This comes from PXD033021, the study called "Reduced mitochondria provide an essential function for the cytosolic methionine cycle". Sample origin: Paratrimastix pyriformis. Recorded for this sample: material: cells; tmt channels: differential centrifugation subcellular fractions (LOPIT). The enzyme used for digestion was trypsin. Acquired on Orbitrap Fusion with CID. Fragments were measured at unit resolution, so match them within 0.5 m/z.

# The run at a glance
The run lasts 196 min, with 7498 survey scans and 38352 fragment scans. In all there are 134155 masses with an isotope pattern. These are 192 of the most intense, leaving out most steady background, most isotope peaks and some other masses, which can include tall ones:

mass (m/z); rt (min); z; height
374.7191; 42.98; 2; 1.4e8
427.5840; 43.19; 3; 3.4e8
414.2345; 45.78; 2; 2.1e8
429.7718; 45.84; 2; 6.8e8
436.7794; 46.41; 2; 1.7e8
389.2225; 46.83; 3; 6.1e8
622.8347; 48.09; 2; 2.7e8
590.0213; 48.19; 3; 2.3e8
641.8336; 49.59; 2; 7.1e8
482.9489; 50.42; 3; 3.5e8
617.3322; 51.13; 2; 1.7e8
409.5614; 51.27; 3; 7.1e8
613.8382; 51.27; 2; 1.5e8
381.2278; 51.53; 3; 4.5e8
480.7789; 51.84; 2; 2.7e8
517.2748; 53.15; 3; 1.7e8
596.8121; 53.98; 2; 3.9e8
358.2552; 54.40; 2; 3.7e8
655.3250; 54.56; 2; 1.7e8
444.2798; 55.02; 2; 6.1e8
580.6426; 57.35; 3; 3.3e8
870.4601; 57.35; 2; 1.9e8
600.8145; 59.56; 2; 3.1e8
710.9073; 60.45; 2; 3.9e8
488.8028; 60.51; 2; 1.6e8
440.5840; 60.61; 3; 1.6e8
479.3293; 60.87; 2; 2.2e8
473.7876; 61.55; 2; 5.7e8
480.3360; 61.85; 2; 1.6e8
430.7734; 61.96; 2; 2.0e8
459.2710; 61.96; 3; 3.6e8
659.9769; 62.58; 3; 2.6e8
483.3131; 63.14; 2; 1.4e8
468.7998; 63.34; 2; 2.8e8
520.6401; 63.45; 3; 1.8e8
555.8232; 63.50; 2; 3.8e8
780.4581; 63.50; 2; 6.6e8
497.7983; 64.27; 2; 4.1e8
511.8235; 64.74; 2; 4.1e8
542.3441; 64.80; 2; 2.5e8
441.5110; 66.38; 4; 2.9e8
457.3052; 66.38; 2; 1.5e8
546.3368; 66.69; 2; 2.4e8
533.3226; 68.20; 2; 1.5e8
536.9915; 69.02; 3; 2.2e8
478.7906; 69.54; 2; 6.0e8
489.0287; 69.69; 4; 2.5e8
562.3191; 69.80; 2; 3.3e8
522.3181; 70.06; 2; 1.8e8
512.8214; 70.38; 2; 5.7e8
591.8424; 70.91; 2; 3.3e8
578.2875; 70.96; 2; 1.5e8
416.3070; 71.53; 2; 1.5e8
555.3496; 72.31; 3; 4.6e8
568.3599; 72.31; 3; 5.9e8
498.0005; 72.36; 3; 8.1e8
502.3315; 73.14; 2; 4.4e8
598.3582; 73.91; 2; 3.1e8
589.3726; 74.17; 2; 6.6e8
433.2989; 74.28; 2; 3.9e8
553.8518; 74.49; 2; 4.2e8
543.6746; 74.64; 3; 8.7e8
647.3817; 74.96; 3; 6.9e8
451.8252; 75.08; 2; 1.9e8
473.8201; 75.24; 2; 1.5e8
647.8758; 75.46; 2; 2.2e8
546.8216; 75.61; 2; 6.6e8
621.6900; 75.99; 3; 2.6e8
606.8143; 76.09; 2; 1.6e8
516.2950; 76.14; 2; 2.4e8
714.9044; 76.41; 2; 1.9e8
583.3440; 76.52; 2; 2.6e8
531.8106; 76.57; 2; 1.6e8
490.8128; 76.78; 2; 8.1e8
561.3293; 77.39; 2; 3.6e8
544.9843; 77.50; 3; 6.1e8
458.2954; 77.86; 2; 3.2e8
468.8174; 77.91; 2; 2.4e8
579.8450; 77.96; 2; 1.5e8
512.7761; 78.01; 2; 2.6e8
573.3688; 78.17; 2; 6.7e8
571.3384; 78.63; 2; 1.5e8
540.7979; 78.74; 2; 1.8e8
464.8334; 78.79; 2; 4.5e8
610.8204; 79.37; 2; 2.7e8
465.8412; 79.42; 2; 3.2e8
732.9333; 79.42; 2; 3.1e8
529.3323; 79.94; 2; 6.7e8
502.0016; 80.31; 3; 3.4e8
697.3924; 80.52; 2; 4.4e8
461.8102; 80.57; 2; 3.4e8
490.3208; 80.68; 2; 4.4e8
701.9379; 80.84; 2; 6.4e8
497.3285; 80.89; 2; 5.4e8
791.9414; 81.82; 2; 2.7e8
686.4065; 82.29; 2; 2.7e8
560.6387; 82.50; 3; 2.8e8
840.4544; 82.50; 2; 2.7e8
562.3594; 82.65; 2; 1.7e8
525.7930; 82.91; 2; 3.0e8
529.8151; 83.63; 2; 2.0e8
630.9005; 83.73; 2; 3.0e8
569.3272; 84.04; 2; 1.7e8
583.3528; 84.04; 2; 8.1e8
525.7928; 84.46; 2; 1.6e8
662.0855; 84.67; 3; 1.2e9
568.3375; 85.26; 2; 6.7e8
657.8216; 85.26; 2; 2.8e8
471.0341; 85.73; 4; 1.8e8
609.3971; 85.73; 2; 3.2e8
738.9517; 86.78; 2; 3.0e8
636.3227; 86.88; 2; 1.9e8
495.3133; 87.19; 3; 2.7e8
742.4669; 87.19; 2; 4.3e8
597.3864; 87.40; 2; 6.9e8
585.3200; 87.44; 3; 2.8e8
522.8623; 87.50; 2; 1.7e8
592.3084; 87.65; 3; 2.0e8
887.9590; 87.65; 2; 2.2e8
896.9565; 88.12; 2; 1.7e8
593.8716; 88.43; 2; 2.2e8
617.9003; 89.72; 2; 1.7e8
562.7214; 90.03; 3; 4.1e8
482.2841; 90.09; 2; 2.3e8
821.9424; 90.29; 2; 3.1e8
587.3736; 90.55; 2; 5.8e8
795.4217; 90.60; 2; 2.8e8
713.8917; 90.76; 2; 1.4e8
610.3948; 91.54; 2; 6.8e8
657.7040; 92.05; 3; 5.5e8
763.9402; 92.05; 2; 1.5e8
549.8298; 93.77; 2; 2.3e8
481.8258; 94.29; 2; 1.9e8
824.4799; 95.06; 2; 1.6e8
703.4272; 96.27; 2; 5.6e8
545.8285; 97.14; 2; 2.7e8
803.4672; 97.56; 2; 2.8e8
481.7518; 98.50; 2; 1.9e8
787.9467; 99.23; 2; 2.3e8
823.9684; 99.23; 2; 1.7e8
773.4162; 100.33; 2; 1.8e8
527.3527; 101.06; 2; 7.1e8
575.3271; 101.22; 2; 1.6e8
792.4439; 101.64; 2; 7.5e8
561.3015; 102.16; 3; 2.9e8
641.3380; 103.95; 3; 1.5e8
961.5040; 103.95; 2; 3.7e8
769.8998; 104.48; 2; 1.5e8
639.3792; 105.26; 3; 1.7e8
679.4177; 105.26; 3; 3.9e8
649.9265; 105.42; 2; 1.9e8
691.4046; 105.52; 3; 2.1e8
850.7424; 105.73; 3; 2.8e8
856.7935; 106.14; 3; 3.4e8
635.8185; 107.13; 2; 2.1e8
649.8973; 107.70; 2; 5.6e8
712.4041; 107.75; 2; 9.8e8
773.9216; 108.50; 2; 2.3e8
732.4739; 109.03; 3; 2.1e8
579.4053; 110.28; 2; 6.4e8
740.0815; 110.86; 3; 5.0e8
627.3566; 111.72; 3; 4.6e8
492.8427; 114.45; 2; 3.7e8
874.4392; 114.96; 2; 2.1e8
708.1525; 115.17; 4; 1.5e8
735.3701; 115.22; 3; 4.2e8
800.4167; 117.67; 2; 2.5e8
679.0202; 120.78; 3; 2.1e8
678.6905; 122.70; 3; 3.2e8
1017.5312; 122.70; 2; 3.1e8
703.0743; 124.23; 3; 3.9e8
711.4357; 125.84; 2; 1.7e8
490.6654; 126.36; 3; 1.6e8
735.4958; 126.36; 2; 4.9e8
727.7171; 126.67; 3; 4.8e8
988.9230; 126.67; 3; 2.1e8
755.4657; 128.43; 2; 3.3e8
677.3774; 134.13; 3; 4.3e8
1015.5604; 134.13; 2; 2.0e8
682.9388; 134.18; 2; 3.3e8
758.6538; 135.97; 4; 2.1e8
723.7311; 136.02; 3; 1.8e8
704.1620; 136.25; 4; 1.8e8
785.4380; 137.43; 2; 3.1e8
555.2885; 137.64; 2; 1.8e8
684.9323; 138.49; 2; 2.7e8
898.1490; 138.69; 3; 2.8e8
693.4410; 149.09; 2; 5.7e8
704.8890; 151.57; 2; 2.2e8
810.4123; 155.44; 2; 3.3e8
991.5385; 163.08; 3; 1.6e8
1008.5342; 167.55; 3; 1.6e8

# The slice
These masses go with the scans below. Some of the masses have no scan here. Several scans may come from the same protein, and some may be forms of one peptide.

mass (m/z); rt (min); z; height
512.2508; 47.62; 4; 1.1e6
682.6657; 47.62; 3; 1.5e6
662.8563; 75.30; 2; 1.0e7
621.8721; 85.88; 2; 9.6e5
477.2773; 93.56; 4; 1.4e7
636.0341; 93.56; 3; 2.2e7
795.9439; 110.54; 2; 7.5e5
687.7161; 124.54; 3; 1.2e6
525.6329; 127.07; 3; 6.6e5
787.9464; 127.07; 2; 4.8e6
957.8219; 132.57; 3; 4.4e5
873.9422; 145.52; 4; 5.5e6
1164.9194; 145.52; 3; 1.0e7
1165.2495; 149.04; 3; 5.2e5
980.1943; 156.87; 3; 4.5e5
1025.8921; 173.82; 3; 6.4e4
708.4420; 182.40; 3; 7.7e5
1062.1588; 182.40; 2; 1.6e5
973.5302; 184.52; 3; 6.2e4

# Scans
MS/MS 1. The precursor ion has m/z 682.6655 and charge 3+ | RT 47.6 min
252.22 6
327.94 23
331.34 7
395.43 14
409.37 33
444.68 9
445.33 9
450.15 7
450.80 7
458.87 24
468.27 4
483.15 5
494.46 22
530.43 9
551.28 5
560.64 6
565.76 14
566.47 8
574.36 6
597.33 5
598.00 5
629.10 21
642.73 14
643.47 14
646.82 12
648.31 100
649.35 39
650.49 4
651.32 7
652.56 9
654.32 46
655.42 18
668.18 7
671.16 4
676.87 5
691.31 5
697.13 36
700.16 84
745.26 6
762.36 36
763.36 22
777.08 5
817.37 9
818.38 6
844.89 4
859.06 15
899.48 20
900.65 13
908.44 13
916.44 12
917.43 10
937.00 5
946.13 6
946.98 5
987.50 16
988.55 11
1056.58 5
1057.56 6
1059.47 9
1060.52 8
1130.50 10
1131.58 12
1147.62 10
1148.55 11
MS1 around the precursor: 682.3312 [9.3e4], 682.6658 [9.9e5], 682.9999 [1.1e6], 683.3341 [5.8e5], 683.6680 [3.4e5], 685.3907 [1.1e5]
Proposed sequence: (tmt)-THADYVAC(cam)HNPGYVGR - high, 99%
Marked peaks:
648.31 y6
700.16 b10^2
654.32 b4
649.35 y6 M+1
762.36 y7
697.13 y12^2
409.37 b5^2
458.87 b6^2
327.94 b4^2
494.46 b7^2
763.36 y7 M+1
899.48 y8
655.42 b4 M+1
987.50 b7
642.73 b9^2
565.76 y10^2
900.65 y8 M+1
916.44 b6
988.55 b7 M+1
1130.50 y10
1147.62 b8
1059.47 y9
530.43 y9^2
817.37 b5
1060.52 y9 M+1
574.36 b8^2
818.38 b5 M+1
777.08 b12^2
551.28 y5
468.27 b2

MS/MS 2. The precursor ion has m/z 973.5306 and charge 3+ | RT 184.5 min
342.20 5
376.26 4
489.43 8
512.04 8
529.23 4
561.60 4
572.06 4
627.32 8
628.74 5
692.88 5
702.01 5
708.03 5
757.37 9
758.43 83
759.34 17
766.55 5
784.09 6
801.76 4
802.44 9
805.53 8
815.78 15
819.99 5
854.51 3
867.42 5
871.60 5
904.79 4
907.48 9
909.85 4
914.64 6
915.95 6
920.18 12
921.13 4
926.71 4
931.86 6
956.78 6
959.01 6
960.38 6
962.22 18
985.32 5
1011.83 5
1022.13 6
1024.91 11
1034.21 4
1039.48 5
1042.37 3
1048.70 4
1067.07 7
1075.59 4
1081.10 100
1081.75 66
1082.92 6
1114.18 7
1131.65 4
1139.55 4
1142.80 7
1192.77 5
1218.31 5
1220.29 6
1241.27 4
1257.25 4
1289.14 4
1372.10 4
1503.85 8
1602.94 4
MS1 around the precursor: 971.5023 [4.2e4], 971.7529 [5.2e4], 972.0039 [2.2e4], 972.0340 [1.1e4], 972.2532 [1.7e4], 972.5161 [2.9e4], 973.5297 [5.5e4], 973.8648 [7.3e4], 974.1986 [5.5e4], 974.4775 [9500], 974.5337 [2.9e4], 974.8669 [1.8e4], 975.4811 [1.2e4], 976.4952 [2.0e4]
Proposed sequence: (tmt)-FLLNSPWTTIEAMEANLPGDLK(tmt) - fairly high, 90%
Marked peaks:
1081.10 b17^2
758.43 y5
759.34 y5 M+1
815.78 y13^2
1024.91 b16^2
757.37 b11-H2O^2
802.44 b12^2
907.48 y15-H2O^2
489.43 y2
871.60 y6
766.55 b11^2
867.42 b13^2
1602.94 b12
376.26 y1
854.51 y6-NH3

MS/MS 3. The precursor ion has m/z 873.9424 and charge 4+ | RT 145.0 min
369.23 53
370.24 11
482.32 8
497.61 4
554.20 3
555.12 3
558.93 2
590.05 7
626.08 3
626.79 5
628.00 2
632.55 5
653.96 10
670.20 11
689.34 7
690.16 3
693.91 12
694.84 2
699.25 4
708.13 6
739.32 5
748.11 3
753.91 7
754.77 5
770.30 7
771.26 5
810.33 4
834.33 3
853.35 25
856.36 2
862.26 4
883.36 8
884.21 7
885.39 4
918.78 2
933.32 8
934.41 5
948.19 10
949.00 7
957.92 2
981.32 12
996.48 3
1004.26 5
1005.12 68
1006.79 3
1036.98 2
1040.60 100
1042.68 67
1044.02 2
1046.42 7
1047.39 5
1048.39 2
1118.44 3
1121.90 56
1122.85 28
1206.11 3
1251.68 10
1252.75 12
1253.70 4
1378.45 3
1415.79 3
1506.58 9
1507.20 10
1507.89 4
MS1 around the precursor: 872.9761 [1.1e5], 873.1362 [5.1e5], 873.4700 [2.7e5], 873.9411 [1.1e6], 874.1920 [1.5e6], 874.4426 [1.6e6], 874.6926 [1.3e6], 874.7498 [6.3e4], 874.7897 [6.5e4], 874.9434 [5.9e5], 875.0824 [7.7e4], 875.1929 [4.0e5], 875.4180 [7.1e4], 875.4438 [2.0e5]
Proposed sequence: (tmt)-VNHDAIDLAQAEC(cam)VELAYPASWADAALPPR - high, 99%
Marked peaks:
1121.90 b18^2
369.23 y3
370.24 y3 M+1
1251.68 y12
653.96 b10^2
948.19 b15^2
1506.58 b26^2
883.36 b14^2
482.32 y4
689.34 b11^2
753.91 b12^2
739.32 y7
996.48 y9

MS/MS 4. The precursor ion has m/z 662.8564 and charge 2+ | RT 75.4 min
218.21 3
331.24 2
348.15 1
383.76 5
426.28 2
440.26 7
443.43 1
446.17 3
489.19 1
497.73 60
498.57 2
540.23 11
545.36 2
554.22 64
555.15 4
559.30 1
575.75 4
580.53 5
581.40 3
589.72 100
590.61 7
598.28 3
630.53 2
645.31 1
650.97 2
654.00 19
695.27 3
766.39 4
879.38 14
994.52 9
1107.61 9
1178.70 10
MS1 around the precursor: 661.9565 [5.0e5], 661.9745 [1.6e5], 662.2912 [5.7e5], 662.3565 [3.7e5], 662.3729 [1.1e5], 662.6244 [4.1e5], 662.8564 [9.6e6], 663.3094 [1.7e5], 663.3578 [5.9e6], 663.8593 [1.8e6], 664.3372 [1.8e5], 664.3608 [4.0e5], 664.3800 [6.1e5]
Proposed sequence: (tmt)-VNHDAIDLAQ - high, 99%
Marked peaks:
589.72 b9^2
554.22 b8^2
497.73 b7^2
654.00 precursor-H2O^2
879.38 b6
1178.70 b9
1107.61 b8
994.52 b7
440.26 b6^2
580.53 b3
383.76 b5^2
766.39 b5
446.17 y4
695.27 b4
218.21 y2
331.24 y3
426.28 b2-NH3

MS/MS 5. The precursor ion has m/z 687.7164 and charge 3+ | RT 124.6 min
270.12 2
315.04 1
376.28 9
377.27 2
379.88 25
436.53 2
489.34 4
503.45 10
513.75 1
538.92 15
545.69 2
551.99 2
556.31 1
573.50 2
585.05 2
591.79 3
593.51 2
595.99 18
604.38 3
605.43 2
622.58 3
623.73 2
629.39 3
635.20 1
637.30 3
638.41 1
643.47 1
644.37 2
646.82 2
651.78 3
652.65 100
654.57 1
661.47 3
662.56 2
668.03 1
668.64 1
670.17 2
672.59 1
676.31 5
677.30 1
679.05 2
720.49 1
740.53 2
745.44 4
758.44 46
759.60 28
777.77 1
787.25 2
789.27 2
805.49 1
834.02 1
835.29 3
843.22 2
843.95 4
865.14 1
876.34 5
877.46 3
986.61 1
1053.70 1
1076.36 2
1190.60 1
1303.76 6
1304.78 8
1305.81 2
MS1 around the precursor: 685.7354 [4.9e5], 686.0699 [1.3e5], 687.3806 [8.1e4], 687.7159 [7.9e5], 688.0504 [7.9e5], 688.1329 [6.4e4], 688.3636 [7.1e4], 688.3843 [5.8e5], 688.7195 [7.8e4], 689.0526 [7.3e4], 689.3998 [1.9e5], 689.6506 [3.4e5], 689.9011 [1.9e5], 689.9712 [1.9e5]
Compared with scan 2, this peptide measures about 857.44 Da lighter. Recurring here: scan 2's y1, y2 and y5. Moved by the same mass, divided by the ion's charge: scan 2's b12 to 745.44 (b5 here), b16^2 to 595.99 (b9^2 here), b17^2 to 652.65 (b10^2 here).
Proposed sequence: (tmt)-TTIEAMEANLPGDLK(tmt) - high, 99%
Marked peaks:
652.65 b10^2
758.44 y5
759.60 y5 M+1
379.88 y5^2
595.99 b9^2
538.92 b8^2
503.45 b7^2
376.28 y1
1303.76 b10
876.34 b6
745.44 b5
489.34 y2
661.47 y4
877.46 b6 M+1
604.38 y3
377.27 y1 M+1
1190.60 b9

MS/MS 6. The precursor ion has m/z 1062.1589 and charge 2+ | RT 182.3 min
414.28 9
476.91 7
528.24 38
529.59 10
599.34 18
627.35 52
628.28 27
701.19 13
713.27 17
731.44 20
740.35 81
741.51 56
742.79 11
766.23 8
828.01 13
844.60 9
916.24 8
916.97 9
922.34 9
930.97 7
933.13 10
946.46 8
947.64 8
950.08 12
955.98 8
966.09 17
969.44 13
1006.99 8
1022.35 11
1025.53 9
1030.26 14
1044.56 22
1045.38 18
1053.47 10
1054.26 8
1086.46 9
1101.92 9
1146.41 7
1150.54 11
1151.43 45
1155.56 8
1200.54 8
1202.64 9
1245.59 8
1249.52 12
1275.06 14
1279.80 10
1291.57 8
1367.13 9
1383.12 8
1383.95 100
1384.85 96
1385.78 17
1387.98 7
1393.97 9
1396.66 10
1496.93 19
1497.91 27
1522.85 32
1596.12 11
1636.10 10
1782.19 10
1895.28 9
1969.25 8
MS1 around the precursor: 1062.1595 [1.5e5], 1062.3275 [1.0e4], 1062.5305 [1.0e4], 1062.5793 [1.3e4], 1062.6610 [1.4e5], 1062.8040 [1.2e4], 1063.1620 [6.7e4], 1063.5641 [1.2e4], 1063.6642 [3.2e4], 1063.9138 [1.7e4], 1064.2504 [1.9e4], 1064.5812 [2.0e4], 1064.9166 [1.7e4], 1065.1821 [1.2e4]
Proposed sequence: (tmt)-LANVIPLEQ(deam)AIELLK(tmt) - fairly high, 90%
Marked peaks:
1383.95 y10
1384.85 y10 M+1
740.35 b5
627.35 b4
528.24 b3
628.28 b4 M+1
1044.56 y7
731.44 y4
1496.93 y11
1045.38 y7 M+1
599.34 a4
1596.12 y12
1279.80 b10
844.60 y5
414.28 b2
1155.56 y8-H2O

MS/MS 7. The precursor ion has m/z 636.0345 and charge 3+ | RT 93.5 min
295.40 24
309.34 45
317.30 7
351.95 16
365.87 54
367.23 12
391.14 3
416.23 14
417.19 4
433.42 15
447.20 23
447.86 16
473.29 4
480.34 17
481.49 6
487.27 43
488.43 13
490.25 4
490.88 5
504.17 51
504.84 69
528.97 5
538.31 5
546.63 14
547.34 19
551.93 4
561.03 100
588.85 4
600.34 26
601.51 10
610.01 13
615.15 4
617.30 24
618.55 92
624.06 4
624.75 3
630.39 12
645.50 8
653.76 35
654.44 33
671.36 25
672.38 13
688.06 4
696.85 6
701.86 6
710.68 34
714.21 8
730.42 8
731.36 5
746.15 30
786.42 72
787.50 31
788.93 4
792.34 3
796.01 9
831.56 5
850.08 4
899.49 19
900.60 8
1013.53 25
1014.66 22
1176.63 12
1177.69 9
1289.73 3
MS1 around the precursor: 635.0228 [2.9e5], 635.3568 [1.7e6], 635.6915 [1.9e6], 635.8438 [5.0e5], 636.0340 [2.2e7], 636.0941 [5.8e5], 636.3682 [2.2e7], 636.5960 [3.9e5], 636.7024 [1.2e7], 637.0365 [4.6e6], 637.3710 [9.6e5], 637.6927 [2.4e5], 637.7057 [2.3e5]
Proposed sequence: (tmt)-HIHLYNIDAIAVAAR - high, 99%
Marked peaks:
561.03 b7^2
618.55 b8^2
786.42 y8
365.87 b4^2
504.17 b6^2
309.34 b3^2
487.27 y5
653.76 b9^2
710.68 b10^2
787.50 y8 M+1
746.15 b11^2
600.34 y6
1013.53 y10
671.36 y7
617.30 b3
447.20 b5^2
899.49 y9
480.34 b2
416.23 y4
488.43 y5 M+1
672.38 y7 M+1
630.39 precursor-H2O^3
1176.63 y11
367.23 b1
601.51 y6 M+1
1177.69 y11 M+1
714.21 y13^2
900.60 y9 M+1
730.42 b4
317.30 y3
481.49 b2 M+1
731.36 b4 M+1
588.85 y11^2
417.19 y4 M+1
551.93 b7-H2O^2
1289.73 y12

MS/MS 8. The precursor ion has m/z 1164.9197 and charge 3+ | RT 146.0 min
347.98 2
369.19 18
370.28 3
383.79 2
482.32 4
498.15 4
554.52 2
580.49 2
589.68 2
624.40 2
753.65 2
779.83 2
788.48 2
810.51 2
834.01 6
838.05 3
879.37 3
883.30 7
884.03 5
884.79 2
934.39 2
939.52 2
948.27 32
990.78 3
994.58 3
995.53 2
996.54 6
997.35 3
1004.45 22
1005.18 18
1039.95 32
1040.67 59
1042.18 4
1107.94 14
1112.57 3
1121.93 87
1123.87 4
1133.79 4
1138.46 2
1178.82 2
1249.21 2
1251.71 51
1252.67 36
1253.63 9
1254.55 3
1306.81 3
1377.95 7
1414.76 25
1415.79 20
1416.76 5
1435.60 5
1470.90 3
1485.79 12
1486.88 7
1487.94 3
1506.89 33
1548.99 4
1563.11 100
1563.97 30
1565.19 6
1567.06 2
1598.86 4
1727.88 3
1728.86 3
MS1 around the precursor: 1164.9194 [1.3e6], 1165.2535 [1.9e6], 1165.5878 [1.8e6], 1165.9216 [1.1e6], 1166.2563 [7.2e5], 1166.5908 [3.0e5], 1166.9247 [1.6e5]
The same neutral mass as scan 3, at another charge. The peaks in common include scan 3's b15^2, b18^2, y3, y4, y9 and y12.
Proposed sequence: (tmt)-VNHDAIDLAQAEC(cam)VELAYPASWADAALPPR - high, 99%
Marked peaks:
1563.11 b27^2
1121.93 b18^2
1251.71 y12
1252.67 y12 M+1
948.27 b15^2
1039.95 b17^2
1414.76 y13
1004.45 b16^2
1415.79 y13 M+1
369.19 y3
1485.79 y14
1486.88 y14 M+1
834.01 b13^2
996.54 y9
1598.86 y15
482.32 y4
1112.57 b18-H2O^2
1728.86 y16 M+1
1470.90 b25^2
1306.81 b10
1727.88 y16
997.35 y9 M+1
994.58 b7
1178.82 b9
383.79 b5^2
624.40 y6
580.49 b3
810.51 y8

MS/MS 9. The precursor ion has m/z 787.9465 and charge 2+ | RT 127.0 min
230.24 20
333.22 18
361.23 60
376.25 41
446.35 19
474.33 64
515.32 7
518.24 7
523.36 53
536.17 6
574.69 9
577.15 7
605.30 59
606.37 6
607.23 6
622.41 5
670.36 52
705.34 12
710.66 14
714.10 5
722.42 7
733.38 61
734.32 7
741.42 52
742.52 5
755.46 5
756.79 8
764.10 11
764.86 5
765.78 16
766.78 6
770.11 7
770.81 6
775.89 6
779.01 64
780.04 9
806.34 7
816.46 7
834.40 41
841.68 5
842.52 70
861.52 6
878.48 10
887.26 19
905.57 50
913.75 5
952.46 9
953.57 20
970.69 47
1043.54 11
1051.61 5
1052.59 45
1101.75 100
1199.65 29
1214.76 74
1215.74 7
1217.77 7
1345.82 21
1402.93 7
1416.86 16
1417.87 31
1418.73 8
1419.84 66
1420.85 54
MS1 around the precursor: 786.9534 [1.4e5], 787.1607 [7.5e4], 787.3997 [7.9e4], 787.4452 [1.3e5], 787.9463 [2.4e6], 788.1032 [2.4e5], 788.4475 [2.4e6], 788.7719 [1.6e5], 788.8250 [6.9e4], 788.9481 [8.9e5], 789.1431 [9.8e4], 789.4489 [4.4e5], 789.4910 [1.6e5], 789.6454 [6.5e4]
Proposed sequence: (tmt)-MIMQTAFFK(tmt) - high, 99%
Marked peaks:
1101.75 y7
1214.76 y8
842.52 y5
779.01 precursor-H2O^2
474.33 b2
733.38 b4
361.23 b1
605.30 b3
523.36 y2
670.36 y3
741.42 y4
905.57 b6
970.69 y6
1052.59 b7
834.40 b5
376.25 y1
1199.65 b8
953.57 y6-NH3
446.35 a2
333.22 a1
705.34 a4
1215.74 y8 M+1
734.32 b4 M+1
816.46 b5-H2O
606.37 b3 M+1
742.52 y4 M+1

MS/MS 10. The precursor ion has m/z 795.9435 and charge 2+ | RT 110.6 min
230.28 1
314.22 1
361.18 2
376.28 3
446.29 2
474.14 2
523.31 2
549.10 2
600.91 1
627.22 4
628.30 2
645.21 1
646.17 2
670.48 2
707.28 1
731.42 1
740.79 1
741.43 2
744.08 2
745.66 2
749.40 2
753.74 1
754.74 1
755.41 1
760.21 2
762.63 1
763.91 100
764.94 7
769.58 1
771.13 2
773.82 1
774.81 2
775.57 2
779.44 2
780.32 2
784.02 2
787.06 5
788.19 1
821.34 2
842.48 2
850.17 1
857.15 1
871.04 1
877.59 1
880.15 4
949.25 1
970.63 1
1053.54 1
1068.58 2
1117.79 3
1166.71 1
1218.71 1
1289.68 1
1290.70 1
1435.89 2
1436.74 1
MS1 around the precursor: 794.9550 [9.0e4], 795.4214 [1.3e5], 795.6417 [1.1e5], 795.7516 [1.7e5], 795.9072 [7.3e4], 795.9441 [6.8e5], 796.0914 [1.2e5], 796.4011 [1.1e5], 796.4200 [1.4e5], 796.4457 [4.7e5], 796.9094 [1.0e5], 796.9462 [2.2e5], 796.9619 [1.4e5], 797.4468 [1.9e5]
Relative to scan 9, this peptide measures about 15.99 Da heavier. Shared peaks include that scan's y1, y2 and y3.
Proposed sequence: (tmt)-MIM(ox)QTAFFK(tmt) - fairly high, 90%
Marked peaks:
787.06 precursor-H2O^2
376.28 y1
523.31 y2
670.48 y3

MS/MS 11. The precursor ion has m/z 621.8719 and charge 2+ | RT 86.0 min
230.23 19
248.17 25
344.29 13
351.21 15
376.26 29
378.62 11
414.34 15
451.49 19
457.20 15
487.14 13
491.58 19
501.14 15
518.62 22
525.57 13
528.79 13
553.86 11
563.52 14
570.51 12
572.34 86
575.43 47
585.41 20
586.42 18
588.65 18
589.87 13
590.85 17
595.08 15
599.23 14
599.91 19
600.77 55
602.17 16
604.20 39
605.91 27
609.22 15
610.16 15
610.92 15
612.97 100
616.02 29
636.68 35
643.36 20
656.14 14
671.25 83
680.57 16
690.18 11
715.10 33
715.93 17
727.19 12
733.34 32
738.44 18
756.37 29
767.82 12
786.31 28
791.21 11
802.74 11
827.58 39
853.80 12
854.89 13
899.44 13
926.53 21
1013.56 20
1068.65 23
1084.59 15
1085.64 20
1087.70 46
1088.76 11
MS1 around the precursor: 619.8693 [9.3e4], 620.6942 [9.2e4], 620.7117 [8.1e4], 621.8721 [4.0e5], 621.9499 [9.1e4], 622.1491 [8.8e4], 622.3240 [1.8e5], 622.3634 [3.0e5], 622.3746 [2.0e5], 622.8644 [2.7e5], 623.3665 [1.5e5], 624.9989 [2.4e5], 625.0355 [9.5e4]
Compared with scan 7, the neutral mass is about 663.35 Da lighter. Shared peaks include scan 7's y5, y7, y8 and y9.
Proposed sequence: (tmt)-NIDAIAVAAR - high, 99%
Marked peaks:
612.97 precursor-H2O^2
572.34 b3
671.25 y7
827.58 b6
756.37 b5
786.31 y8
1068.65 b9
926.53 b7
643.36 b4
738.44 b5-H2O
457.20 b2
899.44 y9
344.29 b1
487.14 y5

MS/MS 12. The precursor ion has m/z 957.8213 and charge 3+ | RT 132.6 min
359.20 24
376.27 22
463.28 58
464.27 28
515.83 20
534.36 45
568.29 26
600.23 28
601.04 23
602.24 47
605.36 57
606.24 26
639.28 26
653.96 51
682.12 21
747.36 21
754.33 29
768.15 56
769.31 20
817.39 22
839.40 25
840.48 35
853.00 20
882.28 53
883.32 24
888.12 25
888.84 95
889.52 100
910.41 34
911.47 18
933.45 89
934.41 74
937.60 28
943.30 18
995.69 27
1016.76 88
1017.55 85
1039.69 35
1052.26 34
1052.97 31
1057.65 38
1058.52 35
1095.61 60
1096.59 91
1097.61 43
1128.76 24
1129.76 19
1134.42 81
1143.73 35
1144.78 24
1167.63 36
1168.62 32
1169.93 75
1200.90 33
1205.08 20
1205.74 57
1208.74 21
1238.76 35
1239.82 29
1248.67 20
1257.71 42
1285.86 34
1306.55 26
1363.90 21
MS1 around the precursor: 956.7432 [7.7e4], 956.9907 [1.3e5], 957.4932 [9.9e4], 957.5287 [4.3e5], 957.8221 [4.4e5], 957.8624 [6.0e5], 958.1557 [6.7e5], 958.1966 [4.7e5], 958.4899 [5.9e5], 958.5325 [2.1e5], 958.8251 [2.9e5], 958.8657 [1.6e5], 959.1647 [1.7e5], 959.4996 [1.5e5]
Proposed sequence: (tmt)-EPGSFGEPLYLDVAATIQN(deam)AHQQR - fairly high, 85%; else (tmt)-EPGSFGEPLYLDVAATIQ(deam)NAHQQR - very low, 5%
Same sequence; the site is what is uncertain.
Marked peaks under the best match:
888.84 b15^2
1096.59 y9
933.45 b7
768.15 b12^2
1097.61 y9 M+1
1167.63 y10
1238.76 y11
1143.73 b20-H2O^2 or b9
1168.62 y10 M+1
754.33 y6
1239.82 y11 M+1
600.23 b4
995.69 b17^2
639.28 y5
1306.55 b10
568.29 y4
359.20 b1
817.39 b13^2
747.36 b5
1208.74 y22^2
853.00 b14^2
515.83 b8^2

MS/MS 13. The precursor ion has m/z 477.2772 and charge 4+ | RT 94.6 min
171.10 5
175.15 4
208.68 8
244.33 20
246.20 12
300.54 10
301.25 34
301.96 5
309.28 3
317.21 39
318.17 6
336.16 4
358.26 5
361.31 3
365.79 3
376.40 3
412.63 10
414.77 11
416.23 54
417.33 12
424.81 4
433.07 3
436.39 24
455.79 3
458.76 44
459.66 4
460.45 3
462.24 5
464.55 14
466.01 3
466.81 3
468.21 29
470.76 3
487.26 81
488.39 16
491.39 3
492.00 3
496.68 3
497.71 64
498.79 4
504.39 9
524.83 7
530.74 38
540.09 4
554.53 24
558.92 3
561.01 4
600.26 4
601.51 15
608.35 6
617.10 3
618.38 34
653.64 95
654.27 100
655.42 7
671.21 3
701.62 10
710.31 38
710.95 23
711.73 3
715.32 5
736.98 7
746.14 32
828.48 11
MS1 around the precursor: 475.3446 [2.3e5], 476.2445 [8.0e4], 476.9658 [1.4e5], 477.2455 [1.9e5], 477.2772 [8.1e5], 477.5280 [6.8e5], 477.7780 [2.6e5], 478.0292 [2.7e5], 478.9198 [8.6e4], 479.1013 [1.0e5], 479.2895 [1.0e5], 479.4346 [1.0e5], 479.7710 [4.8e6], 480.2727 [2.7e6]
The same neutral mass as scan 7, at another charge. Recurring here: scan 7's b6^2, b7^2, b8^2, b10^2, b11^2, y3, y4 and y5.
Proposed sequence: (tmt)-HIHLYNIDAIAVAAR - high, 99%
Marked peaks:
654.27 b9^2
487.26 y5
497.71 b11^3
416.23 y4
317.21 y3
710.31 b10^2
530.74 b12^3
618.38 b8^2
746.14 b11^2
554.53 b13^3
436.39 b9^3
244.33 y5^2
488.39 y5 M+1
417.33 y4 M+1
246.20 y2
701.62 b10-H2O^2
412.63 b8^3
504.39 b6^2
208.68 y4^2
175.15 y1
561.01 b7^2
336.16 y7^2

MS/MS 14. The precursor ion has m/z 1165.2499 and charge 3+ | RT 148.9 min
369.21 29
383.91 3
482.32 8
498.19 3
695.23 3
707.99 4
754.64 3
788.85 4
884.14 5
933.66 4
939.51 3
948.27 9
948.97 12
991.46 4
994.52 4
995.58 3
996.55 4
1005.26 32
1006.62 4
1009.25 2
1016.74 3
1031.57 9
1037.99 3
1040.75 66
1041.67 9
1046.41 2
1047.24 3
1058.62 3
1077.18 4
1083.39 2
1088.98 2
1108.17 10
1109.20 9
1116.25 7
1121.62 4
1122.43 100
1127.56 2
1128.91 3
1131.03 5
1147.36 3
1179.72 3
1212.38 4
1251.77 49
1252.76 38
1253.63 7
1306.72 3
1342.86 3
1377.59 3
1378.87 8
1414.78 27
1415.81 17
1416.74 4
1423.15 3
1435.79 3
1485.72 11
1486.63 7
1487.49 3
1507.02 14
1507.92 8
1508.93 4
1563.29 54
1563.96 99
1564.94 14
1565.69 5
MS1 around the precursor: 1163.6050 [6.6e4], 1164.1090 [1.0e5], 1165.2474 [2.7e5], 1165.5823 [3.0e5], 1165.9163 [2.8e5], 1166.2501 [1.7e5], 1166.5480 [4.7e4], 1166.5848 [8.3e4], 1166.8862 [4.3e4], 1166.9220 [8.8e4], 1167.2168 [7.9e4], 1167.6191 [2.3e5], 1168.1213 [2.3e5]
Relative to scan 3, this peptide measures about 0.99 Da heavier. Recurring here: that scan's b15^2, b26^2, y3, y4, y9 and y12.
Proposed sequence: (tmt)-VN(deam)HDAIDLAQAEC(cam)VELAYPASWADAALPPR - low, 60%; else (tmt)-VNHDAIDLAQ(deam)AEC(cam)VELAYPASWADAALPPR - very low, 25%
Same sequence; the site is what is uncertain.
Marked peaks under the best match:
1122.43 b18^2
1040.75 b17^2
1563.29 b27^2
1251.77 y12
1252.76 y12 M+1
1005.26 b16^2
369.21 y3
1414.78 y13
1415.81 y13 M+1
1507.02 b26^2
1485.72 y14
1031.57 b17-H2O^2
948.27 b15^2
482.32 y4
1378.87 b11
1486.63 y14 M+1
884.14 b14^2
996.55 y9
707.99 y13^2
1435.79 b24^2
1179.72 b9
1342.86 b22^2
1058.62 y19^2
754.64 b12^2

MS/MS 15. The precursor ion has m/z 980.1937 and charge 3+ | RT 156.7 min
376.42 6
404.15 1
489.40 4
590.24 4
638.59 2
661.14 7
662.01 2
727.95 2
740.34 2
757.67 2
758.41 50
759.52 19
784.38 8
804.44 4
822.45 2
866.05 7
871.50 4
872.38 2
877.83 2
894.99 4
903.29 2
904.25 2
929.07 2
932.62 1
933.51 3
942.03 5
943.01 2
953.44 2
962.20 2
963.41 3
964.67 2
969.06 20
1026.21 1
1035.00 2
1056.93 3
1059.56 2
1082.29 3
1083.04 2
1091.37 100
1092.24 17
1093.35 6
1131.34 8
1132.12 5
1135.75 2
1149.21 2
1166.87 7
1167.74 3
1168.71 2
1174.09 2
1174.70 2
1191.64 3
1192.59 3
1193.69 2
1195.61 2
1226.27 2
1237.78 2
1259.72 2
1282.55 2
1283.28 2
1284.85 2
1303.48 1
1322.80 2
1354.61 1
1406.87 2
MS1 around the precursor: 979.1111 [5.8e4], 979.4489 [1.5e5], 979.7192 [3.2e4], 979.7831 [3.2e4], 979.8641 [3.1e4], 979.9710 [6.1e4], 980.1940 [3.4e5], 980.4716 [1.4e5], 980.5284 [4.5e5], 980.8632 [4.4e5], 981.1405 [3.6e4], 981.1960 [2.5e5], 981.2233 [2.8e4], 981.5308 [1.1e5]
Against scan 2, the neutral mass is about 19.99 Da heavier. The peaks in common include scan 2's y1, y2, y5 and y6.
Proposed sequence: (tmt)-FLLNSPW(kyn)TTIEAM(ox)EANLPGDLK(tmt) - medium, 70%
Marked peaks:
1091.37 b17^2 or b7
758.41 y5
759.52 y5 M+1
376.42 y1
942.03 b14^2
489.40 y2
804.44 b5
871.50 y6
1192.59 b8
872.38 y6 M+1
1193.69 b8 M+1

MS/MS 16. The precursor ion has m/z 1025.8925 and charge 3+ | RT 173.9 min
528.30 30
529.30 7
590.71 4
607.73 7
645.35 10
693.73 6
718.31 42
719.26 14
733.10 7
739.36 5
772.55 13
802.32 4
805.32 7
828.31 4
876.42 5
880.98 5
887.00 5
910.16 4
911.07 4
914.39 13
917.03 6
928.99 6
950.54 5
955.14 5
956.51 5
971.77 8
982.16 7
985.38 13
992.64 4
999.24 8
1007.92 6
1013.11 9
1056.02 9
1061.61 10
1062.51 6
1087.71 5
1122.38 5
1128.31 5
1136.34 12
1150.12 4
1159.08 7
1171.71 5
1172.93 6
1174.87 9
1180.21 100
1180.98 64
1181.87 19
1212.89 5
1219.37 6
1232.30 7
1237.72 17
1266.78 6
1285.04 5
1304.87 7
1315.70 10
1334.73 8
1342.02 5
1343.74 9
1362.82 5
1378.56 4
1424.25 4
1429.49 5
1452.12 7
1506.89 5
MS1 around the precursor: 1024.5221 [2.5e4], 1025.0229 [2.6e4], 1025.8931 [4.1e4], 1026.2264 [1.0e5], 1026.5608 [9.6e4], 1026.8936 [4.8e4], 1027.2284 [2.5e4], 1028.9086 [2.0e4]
Proposed sequence: (tmt)-FLLN(deam)SPWTTIEAMEANLPGDLK(tmt)R - medium, 65%
Marked peaks:
718.31 b4
719.26 b4 M+1
772.55 y12^2
985.38 y16-H2O^2
914.39 y6
1136.34 y18^2
645.35 y3
805.32 b5
1087.71 y17^2
802.32 b12^2

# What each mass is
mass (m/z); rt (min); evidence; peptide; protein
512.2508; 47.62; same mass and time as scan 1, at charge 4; (tmt)-THADYVAC(cam)HNPGYVGR; Pyruvate:ferredoxin oxidoreductase (A0ABQ8UHW7)
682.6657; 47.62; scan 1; (tmt)-THADYVAC(cam)HNPGYVGR; Pyruvate:ferredoxin oxidoreductase (A0ABQ8UHW7)
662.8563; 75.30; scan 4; (tmt)-VNHDAIDLAQ; Pyruvate:ferredoxin oxidoreductase (A0ABQ8UHW7)
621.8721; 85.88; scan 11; (tmt)-NIDAIAVAAR; Pyruvate:ferredoxin oxidoreductase (A0ABQ8UHW7)
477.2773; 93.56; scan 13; (tmt)-HIHLYNIDAIAVAAR; Pyruvate:ferredoxin oxidoreductase (A0ABQ8UHW7)
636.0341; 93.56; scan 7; (tmt)-HIHLYNIDAIAVAAR; Pyruvate:ferredoxin oxidoreductase (A0ABQ8UHW7)
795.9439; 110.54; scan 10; (tmt)-MIM(ox)QTAFFK(tmt); Pyruvate:ferredoxin oxidoreductase (A0ABQ8UHW7)
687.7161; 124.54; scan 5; (tmt)-TTIEAMEANLPGDLK(tmt); Pyruvate:ferredoxin oxidoreductase (A0ABQ8UHW7)
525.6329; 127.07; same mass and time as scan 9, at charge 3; (tmt)-MIMQTAFFK(tmt); Pyruvate:ferredoxin oxidoreductase (A0ABQ8UHW7)
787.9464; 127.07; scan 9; (tmt)-MIMQTAFFK(tmt); Pyruvate:ferredoxin oxidoreductase (A0ABQ8UHW7)
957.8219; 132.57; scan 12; (tmt)-EPGSFGEPLYLDVAATIQN(deam)AHQQR (site uncertain); Pyruvate:ferredoxin oxidoreductase (A0ABQ8UHW7)
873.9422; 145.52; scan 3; (tmt)-VNHDAIDLAQAEC(cam)VELAYPASWADAALPPR; Pyruvate:ferredoxin oxidoreductase (A0ABQ8UHW7)
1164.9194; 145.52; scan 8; (tmt)-VNHDAIDLAQAEC(cam)VELAYPASWADAALPPR; Pyruvate:ferredoxin oxidoreductase (A0ABQ8UHW7)
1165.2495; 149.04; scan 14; (tmt)-VN(deam)HDAIDLAQAEC(cam)VELAYPASWADAALPPR (site uncertain); Pyruvate:ferredoxin oxidoreductase (A0ABQ8UHW7)
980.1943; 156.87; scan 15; (tmt)-FLLNSPW(kyn)TTIEAM(ox)EANLPGDLK(tmt) (uncertain); Pyruvate:ferredoxin oxidoreductase (A0ABQ8UHW7), if the peptide is right
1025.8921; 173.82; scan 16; (tmt)-FLLN(deam)SPWTTIEAMEANLPGDLK(tmt)R (uncertain); Pyruvate:ferredoxin oxidoreductase (A0ABQ8UHW7), if the peptide is right
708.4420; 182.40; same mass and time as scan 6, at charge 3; (tmt)-LANVIPLEQ(deam)AIELLK(tmt); Pyruvate:ferredoxin oxidoreductase (A0ABQ8UHW7)
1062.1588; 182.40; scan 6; (tmt)-LANVIPLEQ(deam)AIELLK(tmt); Pyruvate:ferredoxin oxidoreductase (A0ABQ8UHW7)
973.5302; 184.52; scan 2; (tmt)-FLLNSPWTTIEAMEANLPGDLK(tmt); Pyruvate:ferredoxin oxidoreductase (A0ABQ8UHW7)

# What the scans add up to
- Scans 1, 2, 3, 4, 5, 6, 7, 8, 9, 10, 11, 12, 13 and 14: 10 peptides of Pyruvate:ferredoxin oxidoreductase (PAPYR_5359, A0ABQ8UHW7). These scans cover residues 331-354, 480-495, 508-529, 536-550, 559-582 and 599-628 of its 1200 residues. Scans 15 and 16 may belong here too.